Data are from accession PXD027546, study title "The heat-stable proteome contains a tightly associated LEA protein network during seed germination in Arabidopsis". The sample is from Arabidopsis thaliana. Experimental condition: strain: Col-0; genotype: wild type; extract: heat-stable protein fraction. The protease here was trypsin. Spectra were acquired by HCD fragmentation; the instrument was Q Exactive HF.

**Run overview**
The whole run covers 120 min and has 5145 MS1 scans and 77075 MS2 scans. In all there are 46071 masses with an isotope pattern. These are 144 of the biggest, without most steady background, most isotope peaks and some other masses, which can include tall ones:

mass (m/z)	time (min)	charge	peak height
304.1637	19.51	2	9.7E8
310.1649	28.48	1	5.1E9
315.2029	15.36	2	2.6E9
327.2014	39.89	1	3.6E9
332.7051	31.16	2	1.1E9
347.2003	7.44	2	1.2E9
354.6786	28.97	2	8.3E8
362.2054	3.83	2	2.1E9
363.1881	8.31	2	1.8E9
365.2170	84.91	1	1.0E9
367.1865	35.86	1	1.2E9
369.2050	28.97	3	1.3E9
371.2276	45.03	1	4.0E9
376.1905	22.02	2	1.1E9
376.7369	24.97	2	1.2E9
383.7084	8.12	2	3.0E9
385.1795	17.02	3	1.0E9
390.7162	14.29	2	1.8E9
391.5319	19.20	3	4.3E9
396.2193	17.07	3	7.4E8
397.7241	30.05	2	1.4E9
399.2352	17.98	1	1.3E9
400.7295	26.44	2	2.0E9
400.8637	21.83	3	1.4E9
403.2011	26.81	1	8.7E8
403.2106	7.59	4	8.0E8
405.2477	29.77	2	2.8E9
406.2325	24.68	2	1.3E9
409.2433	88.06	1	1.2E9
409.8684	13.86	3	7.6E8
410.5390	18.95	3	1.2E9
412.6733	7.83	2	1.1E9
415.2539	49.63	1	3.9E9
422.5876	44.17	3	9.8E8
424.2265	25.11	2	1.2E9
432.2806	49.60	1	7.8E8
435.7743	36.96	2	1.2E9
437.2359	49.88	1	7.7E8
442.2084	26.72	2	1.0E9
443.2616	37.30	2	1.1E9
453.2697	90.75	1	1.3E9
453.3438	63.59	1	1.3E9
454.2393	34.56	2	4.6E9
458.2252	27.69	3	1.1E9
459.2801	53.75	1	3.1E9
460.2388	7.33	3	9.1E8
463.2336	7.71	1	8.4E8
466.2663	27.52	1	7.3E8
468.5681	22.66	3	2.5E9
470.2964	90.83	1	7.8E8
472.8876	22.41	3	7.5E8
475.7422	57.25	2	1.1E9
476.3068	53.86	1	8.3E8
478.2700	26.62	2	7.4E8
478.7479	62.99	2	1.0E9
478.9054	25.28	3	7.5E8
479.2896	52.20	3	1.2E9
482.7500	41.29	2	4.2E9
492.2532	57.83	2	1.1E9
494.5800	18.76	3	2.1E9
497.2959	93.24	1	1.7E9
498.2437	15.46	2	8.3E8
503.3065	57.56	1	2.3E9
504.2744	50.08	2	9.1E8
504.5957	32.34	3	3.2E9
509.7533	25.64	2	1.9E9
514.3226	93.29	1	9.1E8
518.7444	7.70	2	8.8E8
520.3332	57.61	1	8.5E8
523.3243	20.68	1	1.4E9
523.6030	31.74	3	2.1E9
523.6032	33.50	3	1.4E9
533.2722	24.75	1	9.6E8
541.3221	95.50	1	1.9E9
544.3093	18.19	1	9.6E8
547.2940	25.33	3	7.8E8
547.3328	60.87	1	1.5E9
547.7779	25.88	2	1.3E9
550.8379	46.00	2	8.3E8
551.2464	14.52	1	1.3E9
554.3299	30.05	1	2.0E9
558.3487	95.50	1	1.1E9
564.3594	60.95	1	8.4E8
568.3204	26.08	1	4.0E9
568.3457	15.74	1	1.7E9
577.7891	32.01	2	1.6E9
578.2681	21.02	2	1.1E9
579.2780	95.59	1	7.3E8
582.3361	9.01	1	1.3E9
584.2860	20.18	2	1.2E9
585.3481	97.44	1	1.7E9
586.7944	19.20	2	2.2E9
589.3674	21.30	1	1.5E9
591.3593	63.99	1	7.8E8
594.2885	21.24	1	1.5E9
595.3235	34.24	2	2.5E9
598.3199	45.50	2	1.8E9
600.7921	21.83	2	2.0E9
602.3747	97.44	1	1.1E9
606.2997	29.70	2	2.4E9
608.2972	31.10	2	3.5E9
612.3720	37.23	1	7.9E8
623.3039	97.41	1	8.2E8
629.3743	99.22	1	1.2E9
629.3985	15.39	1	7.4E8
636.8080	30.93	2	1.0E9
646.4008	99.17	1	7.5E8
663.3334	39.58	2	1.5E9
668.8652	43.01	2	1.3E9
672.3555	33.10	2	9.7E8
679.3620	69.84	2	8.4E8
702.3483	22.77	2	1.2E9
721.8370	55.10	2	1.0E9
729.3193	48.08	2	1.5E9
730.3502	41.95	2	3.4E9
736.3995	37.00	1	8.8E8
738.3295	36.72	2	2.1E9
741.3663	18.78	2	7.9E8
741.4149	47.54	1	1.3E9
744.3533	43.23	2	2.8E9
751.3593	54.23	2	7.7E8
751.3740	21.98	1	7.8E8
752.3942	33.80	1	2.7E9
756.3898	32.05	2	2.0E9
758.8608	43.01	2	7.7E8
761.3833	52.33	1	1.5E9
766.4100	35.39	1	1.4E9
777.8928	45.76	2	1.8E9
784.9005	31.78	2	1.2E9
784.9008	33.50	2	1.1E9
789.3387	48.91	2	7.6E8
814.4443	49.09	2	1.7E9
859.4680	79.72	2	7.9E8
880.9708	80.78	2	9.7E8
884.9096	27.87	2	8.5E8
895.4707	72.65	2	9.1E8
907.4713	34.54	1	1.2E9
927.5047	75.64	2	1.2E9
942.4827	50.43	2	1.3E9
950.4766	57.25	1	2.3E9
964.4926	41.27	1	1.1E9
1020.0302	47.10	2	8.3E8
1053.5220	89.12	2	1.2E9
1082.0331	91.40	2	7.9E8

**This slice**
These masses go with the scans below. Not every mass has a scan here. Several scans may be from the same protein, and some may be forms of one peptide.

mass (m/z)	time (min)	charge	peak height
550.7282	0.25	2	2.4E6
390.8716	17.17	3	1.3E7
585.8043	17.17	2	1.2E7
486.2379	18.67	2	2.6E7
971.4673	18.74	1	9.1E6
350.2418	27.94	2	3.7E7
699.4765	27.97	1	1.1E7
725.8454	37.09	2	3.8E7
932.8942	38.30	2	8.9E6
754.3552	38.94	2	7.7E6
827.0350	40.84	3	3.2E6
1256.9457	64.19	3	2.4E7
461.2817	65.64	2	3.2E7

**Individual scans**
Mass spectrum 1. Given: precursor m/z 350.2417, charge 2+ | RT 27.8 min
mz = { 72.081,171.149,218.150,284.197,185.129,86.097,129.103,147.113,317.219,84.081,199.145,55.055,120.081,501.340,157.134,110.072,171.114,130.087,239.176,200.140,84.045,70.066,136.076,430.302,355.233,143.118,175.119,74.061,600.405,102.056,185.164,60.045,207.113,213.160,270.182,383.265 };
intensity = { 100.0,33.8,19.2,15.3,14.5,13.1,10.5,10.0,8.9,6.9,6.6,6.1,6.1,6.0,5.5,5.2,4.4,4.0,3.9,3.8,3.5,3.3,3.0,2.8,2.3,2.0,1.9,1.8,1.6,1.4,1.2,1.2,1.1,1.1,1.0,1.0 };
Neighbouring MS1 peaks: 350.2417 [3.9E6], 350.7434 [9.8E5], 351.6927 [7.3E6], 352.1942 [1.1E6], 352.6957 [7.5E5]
Plausible peptides:
  VVALVAK	99%
Ion assignments:
m/z 147.113: y1
m/z 218.150: y2
m/z 317.219: y3
m/z 430.302: y4
m/z 501.340: y5
m/z 600.405: y6
m/z 199.145: b2
m/z 270.182: b3
m/z 383.265: b4
m/z 129.103: y1-H2O
m/z 130.087: y1-NH3
m/z 200.140: y2-H2O
m/z 171.149: a2
m/z 143.118: int(VA-CO)
m/z 157.134: int(AL-CO)
m/z 171.114: int(VA)
m/z 185.129: int(AL)
m/z 185.164: int(LV-CO)
m/z 213.160: int(LV)
m/z 284.197: int(VAL)
m/z 355.233: int(ALVA)
m/z 72.081: imm V
m/z 84.081: imm K-NH3
m/z 86.097: imm L/I

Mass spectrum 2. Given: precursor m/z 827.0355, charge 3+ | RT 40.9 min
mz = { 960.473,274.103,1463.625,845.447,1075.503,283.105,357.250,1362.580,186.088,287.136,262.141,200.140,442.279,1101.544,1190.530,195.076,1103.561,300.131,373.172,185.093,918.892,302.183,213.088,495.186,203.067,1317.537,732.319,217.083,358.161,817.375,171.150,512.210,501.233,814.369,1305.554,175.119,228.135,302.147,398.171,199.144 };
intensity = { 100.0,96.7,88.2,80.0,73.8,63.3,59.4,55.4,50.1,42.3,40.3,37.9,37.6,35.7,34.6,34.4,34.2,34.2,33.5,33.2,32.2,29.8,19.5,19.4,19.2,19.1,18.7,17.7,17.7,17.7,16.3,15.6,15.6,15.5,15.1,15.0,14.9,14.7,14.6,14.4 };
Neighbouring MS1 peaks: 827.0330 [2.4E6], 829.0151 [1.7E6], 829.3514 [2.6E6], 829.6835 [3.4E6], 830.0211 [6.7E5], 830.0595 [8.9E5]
Plausible peptides:
  ETGQNISDAVTGDDDDGRIQEDK selected as M+1	90%
Ion assignments:
m/z 262.141: y2
m/z 845.447: y7
m/z 960.473: y8
m/z 1075.503: y9
m/z 1190.530: y10
m/z 1305.554: y11
m/z 1362.580: y12
m/z 1463.625: y13
m/z 732.319: y13++
m/z 817.375: y15++
m/z 373.172: y3-H2O
m/z 501.233: y4-H2O
m/z 213.088: b2-H2O
m/z 398.171: b4-H2O
m/z 512.210: b5-H2O
m/z 186.088: int(GQ)
m/z 200.140: int(NI-CO)
m/z 203.067: int(SD)
m/z 228.135: int(NI)
m/z 274.103: int(SDA)
m/z 287.136: int(TGQ)
m/z 300.131: int(GQN)

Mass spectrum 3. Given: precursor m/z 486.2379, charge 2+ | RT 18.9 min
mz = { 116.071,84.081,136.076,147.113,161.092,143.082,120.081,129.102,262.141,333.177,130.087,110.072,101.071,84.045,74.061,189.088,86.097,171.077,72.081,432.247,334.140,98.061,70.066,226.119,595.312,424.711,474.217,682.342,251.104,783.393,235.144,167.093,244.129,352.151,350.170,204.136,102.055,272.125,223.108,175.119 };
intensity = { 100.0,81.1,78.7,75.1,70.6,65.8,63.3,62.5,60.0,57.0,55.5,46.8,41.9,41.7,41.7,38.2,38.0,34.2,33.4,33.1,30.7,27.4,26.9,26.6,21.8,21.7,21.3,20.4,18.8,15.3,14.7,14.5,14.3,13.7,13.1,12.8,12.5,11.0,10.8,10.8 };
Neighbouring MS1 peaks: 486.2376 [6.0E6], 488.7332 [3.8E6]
Plausible peptides:
  STTSYVADK	99%
Ion assignments:
m/z 147.113: y1
m/z 262.141: y2
m/z 333.177: y3
m/z 432.247: y4
m/z 595.312: y5
m/z 682.342: y6
m/z 783.393: y7
m/z 189.088: b2
m/z 129.102: y1-H2O
m/z 130.087: y1-NH3
m/z 244.129: y2-H2O
m/z 171.077: b2-H2O
m/z 272.125: b3-H2O
m/z 161.092: a2
m/z 223.108: int(SY-CO)
m/z 251.104: int(SY)
m/z 334.140: int(TSY-H2O)
m/z 350.170: int(SYV)
m/z 352.151: int(TSY)
m/z 72.081: imm V
m/z 74.061: imm T
m/z 84.081: imm K-NH3
m/z 136.076: imm Y

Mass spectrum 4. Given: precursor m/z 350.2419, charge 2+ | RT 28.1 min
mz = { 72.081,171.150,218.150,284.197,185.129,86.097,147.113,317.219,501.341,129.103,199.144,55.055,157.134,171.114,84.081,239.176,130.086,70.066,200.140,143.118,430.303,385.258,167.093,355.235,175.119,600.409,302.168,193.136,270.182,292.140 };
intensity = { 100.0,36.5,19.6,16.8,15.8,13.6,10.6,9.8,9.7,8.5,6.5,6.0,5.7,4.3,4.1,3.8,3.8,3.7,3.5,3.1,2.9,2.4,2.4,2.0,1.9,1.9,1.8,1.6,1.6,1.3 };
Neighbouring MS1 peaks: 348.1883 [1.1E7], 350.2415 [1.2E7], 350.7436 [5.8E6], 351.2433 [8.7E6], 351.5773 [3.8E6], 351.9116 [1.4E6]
Same precursor as scan 1 and at about the same time. Shared peaks include that scan's b2, b3, y1, y2, y3, y4, y5 and y6.
Plausible peptides:
  VVALVAK	99%
Ion assignments:
m/z 147.113: y1
m/z 218.150: y2
m/z 317.219: y3
m/z 430.303: y4
m/z 501.341: y5
m/z 600.409: y6
m/z 199.144: b2
m/z 270.182: b3
m/z 129.103: y1-H2O
m/z 130.086: y1-NH3
m/z 200.140: y2-H2O
m/z 171.150: a2
m/z 143.118: int(VA-CO)
m/z 157.134: int(AL-CO)
m/z 171.114: int(VA)
m/z 185.129: int(AL)
m/z 284.197: int(VAL)
m/z 355.235: int(ALVA)
m/z 72.081: imm V
m/z 84.081: imm K-NH3
m/z 86.097: imm L/I

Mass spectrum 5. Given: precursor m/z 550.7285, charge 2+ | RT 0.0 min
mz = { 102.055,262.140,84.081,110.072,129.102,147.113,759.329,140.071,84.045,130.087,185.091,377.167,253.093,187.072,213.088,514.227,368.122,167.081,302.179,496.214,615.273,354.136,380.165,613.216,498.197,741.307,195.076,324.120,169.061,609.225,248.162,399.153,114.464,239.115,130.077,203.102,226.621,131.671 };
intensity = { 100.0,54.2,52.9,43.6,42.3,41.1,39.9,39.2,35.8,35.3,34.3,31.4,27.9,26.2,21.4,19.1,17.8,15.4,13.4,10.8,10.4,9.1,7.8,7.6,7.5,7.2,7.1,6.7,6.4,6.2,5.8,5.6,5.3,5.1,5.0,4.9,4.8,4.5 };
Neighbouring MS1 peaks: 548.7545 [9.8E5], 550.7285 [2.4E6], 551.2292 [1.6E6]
Plausible peptides:
  (-17.03)-QTEGSTHDDK	99%
Ion assignments:
m/z 147.113: y1
m/z 262.140: y2
m/z 377.167: y3
m/z 514.227: y4
m/z 615.273: y5
m/z 759.329: y7
m/z 380.165: y7++
m/z 213.088: b2
m/z 399.153: b4
m/z 129.102: y1-H2O
m/z 130.087: y1-NH3
m/z 496.214: y4-H2O
m/z 195.076: b2-H2O
m/z 324.120: b3-H2O
m/z 354.136: b7-NH3++
m/z 84.045: a1
m/z 185.091: a2
m/z 169.061: int(EG-H2O)
m/z 187.072: int(EG)
m/z 239.115: int(TH)
m/z 253.093: int(HD)
m/z 368.122: int(HDD)
m/z 84.081: imm K-NH3
m/z 102.055: imm E
m/z 110.072: imm H

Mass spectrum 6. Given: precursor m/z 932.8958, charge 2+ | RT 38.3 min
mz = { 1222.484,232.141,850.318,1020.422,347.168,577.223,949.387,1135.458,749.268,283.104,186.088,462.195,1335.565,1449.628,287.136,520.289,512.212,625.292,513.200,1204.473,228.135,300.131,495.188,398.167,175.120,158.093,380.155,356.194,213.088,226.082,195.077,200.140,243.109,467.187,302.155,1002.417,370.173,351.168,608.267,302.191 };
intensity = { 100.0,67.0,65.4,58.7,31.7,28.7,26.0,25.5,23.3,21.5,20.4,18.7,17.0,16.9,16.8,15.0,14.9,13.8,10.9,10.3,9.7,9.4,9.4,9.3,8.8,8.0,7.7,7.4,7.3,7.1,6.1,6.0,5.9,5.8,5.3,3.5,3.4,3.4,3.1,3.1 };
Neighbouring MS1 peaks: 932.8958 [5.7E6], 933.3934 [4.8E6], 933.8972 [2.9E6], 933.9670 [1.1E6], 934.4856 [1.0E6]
Plausible peptides:
  ETGQNISDAVTGDDDDGR	99%
Ion assignments:
m/z 175.120: y1
m/z 232.141: y2
m/z 347.168: y3
m/z 462.195: y4
m/z 577.223: y5
m/z 749.268: y7
m/z 850.318: y8
m/z 949.387: y9
m/z 1020.422: y10
m/z 1135.458: y11
m/z 1222.484: y12
m/z 1335.565: y13
m/z 158.093: y1-NH3
m/z 1002.417: y10-H2O
m/z 1204.473: y12-H2O
m/z 213.088: b2-H2O
m/z 398.167: b4-H2O
m/z 512.212: b5-H2O
m/z 513.200: b5-NH3
m/z 625.292: b6-H2O
m/z 186.088: int(GQ)
m/z 200.140: int(NI-CO)
m/z 228.135: int(NI)
m/z 243.109: int(QN)
m/z 287.136: int(TGQ)
m/z 300.131: int(GQN)
m/z 356.194: int(QNI)

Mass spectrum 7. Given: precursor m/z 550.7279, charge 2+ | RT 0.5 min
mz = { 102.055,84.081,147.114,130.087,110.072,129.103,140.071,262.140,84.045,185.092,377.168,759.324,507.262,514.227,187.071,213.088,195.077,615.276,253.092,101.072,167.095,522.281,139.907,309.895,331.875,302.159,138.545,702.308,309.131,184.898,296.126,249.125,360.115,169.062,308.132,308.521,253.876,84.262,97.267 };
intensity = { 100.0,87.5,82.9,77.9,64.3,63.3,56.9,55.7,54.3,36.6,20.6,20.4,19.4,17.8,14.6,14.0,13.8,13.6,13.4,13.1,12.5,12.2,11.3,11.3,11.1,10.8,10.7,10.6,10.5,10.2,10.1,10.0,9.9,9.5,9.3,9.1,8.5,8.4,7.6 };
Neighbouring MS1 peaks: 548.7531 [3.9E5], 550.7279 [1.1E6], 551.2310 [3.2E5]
The same precursor as scan 5 and at about the same time. Shared peaks include that scan's b2, y1, y2, y3, y4, y5 and y7.
Plausible peptides:
  (-17.03)-QTEGSTHDDK	99%
Ion assignments:
m/z 147.114: y1
m/z 262.140: y2
m/z 377.168: y3
m/z 514.227: y4
m/z 615.276: y5
m/z 702.308: y6
m/z 759.324: y7
m/z 213.088: b2
m/z 129.103: y1-H2O
m/z 130.087: y1-NH3
m/z 195.077: b2-H2O
m/z 84.045: a1
m/z 185.092: a2
m/z 169.062: int(EG-H2O)
m/z 187.071: int(EG)
m/z 253.092: int(HD)
m/z 84.081: imm K-NH3
m/z 101.072: imm Q
m/z 102.055: imm E
m/z 110.072: imm H

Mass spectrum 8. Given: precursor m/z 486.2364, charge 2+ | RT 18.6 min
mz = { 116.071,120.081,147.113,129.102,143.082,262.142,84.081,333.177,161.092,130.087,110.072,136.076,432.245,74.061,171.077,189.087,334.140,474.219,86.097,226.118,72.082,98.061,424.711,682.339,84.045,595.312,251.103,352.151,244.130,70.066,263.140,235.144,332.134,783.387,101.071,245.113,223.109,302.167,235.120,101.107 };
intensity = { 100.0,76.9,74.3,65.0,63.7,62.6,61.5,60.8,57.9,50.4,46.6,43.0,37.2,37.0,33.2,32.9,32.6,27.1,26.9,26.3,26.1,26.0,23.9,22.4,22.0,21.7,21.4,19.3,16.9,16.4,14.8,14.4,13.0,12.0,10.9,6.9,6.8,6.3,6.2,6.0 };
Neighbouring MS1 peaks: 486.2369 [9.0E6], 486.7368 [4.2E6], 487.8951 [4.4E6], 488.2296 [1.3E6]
The same precursor as scan 3 and at about the same time. Recurring here: scan 3's b2, y1, y2, y3, y4, y5, y6 and y7.
Plausible peptides:
  STTSYVADK	99%
Ion assignments:
m/z 147.113: y1
m/z 262.142: y2
m/z 333.177: y3
m/z 432.245: y4
m/z 595.312: y5
m/z 682.339: y6
m/z 783.387: y7
m/z 189.087: b2
m/z 129.102: y1-H2O
m/z 130.087: y1-NH3
m/z 244.130: y2-H2O
m/z 245.113: y2-NH3
m/z 171.077: b2-H2O
m/z 161.092: a2
m/z 223.109: int(SY-CO)
m/z 235.144: int(YV-CO)
m/z 251.103: int(SY)
m/z 263.140: int(YV)
m/z 334.140: int(TSY-H2O)
m/z 352.151: int(TSY)
m/z 72.082: imm V
m/z 74.061: imm T
m/z 84.081: imm K-NH3
m/z 101.107: imm K
m/z 136.076: imm Y

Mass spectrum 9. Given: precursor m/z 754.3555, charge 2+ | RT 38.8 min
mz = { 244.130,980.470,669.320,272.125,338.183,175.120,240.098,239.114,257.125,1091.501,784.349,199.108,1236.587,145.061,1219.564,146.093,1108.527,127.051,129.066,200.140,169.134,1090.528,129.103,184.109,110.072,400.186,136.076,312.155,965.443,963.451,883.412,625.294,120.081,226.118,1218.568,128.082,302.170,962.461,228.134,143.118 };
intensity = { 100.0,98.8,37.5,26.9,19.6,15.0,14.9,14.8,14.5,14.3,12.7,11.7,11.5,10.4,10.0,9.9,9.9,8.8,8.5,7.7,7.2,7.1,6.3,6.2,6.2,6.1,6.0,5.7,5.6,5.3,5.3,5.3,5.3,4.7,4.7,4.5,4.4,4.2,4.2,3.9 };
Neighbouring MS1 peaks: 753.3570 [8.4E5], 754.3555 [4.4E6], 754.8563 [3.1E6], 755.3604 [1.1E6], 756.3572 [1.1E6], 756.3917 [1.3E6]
Plausible peptides:
  (+57.02)-DVQQPVDTTEYR	60%
  D(+57.02)VQQPVDTTEYR	10%
Same sequence; the site is what is uncertain.
Ion assignments for the leading candidate:
m/z 175.120: y1
m/z 338.183: y2
m/z 669.320: y5
m/z 784.349: y6
m/z 883.412: y7
m/z 980.470: y8
m/z 1108.527: y9
m/z 1236.587: y10
m/z 272.125: b2
m/z 400.186: b3
m/z 625.294: b5
m/z 962.461: y8-H2O
m/z 963.451: y8-NH3
m/z 1091.501: y9-NH3
m/z 1218.568: y10-H2O
m/z 1219.564: y10-NH3
m/z 145.061: a1
m/z 244.130: a2
m/z 200.140: int(VQ-CO)
m/z 226.118: int(QP)
m/z 228.134: int(VQ)
m/z 257.125: int(QQ)
m/z 312.155: int(PVD)
m/z 136.076: imm Y

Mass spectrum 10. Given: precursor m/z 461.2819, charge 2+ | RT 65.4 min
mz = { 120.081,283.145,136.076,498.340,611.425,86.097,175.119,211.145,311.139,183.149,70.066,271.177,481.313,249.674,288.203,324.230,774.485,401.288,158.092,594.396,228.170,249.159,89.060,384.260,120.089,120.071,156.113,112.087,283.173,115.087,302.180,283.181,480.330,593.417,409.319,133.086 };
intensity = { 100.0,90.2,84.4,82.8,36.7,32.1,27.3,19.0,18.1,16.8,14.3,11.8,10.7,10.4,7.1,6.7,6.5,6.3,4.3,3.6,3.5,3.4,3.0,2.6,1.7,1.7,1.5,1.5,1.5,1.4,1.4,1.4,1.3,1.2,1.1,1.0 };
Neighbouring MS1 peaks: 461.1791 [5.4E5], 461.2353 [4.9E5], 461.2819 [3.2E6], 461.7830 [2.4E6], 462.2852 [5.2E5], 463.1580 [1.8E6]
Plausible peptides:
  FYLPILR	99%
Ion assignments:
m/z 175.119: y1
m/z 288.203: y2
m/z 401.288: y3
m/z 498.340: y4
m/z 249.674: y4++
m/z 611.425: y5
m/z 774.485: y6
m/z 311.139: b2
m/z 158.092: y1-NH3
m/z 271.177: y2-NH3
m/z 384.260: y3-NH3
m/z 480.330: y4-H2O
m/z 481.313: y4-NH3
m/z 594.396: y5-NH3
m/z 283.145: a2
m/z 183.149: int(LP-CO)
m/z 211.145: int(LP)
m/z 324.230: int(LPI)
m/z 70.066: imm P
m/z 86.097: imm L/I
m/z 112.087: imm R-NH3
m/z 120.081: imm F
m/z 136.076: imm Y

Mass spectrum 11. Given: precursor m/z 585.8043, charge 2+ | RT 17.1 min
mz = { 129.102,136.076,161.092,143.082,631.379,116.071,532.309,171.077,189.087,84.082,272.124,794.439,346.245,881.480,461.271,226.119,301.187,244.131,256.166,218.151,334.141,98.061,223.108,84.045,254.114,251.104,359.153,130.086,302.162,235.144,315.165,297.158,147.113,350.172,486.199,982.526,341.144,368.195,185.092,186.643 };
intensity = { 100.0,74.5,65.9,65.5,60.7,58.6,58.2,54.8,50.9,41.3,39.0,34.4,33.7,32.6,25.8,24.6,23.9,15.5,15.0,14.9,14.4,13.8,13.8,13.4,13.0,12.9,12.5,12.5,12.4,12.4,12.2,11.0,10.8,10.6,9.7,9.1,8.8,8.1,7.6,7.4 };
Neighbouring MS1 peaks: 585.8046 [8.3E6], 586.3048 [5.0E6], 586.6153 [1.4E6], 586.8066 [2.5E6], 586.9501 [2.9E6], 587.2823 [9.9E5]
Compared with scan 3, this peptide measures about 199.13 Da heavier. Shared peaks include that scan's b2 and y1. Moved by the same mass: that scan's y2 to 461.271 (y4 here), y3 to 532.309 (y5 here), y4 to 631.379 (y6 here), y5 to 794.439 (y7 here), y6 to 881.480 (y8 here).
Plausible peptides:
  STTSYVADKAK	99%
Ion assignments:
m/z 147.113: y1
m/z 218.151: y2
m/z 346.245: y3
m/z 461.271: y4
m/z 532.309: y5
m/z 631.379: y6
m/z 794.439: y7
m/z 881.480: y8
m/z 982.526: y9
m/z 189.087: b2
m/z 129.102: y1-H2O
m/z 130.086: y1-NH3
m/z 171.077: b2-H2O
m/z 272.124: b3-H2O
m/z 359.153: b4-H2O
m/z 161.092: a2
m/z 223.108: int(SY-CO)
m/z 244.131: int(DK)
m/z 251.104: int(SY)
m/z 315.165: int(ADK)
m/z 350.172: int(SYV)
m/z 84.082: imm K-NH3
m/z 136.076: imm Y

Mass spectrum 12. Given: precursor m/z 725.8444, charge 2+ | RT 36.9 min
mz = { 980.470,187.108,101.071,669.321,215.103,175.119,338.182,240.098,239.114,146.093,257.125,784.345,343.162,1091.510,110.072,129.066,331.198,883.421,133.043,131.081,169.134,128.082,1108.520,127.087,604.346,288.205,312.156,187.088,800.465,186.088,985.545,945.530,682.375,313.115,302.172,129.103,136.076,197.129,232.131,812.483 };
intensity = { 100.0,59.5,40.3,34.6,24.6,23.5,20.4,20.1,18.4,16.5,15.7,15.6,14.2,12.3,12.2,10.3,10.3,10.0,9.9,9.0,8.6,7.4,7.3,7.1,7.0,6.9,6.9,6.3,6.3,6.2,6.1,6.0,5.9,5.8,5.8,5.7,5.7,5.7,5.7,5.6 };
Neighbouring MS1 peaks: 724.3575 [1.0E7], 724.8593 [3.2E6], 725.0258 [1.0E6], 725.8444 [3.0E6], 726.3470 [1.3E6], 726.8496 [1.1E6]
Plausible peptides:
  DVQQPVDTTEYR	99%
Ion assignments:
m/z 175.119: y1
m/z 338.182: y2
m/z 669.321: y5
m/z 784.345: y6
m/z 980.470: y8
m/z 1108.520: y9
m/z 215.103: b2
m/z 343.162: b3
m/z 883.421: b8
m/z 1091.510: y9-NH3
m/z 187.108: a2
m/z 169.134: int(PV-CO)
m/z 197.129: int(PV)
m/z 257.125: int(QQ)
m/z 312.156: int(PVD)
m/z 101.071: imm Q
m/z 136.076: imm Y

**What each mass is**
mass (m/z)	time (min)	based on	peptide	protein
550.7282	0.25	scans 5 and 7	(-17.03)-QTEGSTHDDK	AT3g15280/K7L4_8 (Q9LDN8)
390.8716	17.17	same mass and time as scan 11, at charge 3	STTSYVADKAK	AT3g15280/K7L4_8 (Q9LDN8)
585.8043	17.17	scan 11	STTSYVADKAK	AT3g15280/K7L4_8 (Q9LDN8)
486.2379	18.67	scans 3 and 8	STTSYVADK	AT3g15280/K7L4_8 (Q9LDN8)
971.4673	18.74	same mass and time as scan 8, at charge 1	STTSYVADK	AT3g15280/K7L4_8 (Q9LDN8)
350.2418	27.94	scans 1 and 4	VVALVAK	Bifunctional inhibitor/plant lipid transfer protein/seed storage helical domain-containing protein (A0A654GB76)
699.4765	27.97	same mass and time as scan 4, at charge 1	VVALVAK	Bifunctional inhibitor/plant lipid transfer protein/seed storage helical domain-containing protein (A0A654GB76)
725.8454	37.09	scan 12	DVQQPVDTTEYR	AT3g15280/K7L4_8 (Q9LDN8)
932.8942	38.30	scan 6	ETGQNISDAVTGDDDDGR	AT3g15280/K7L4_8 (Q9LDN8)
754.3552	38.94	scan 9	(+57.02)-DVQQPVDTTEYR (uncertain)	AT3g15280/K7L4_8 (Q9LDN8), if the peptide is right
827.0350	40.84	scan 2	ETGQNISDAVTGDDDDGRIQEDK selected as M+1	AT3g15280/K7L4_8 (Q9LDN8)
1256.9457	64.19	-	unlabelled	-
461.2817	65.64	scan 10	FYLPILR	Bifunctional inhibitor/plant lipid transfer protein/seed storage helical domain-containing protein (A0A654GB76)

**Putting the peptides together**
- Scans 1, 4 and 10: 2 peptides of Bifunctional inhibitor/plant lipid transfer protein/seed storage helical domain-containing protein (At5g55410, A0A654GB76). These scans cover residues 77-83 and 89-95 of its 110 residues.
- Scans 2, 3, 5, 6, 7, 8, 11 and 12: 6 peptides of AT3g15280/K7L4_8 (At3g15280, Q9LDN8). These scans cover residues 44-64, 94-116 and 123-134 of its 150 residues. Scan 9 may belong here too.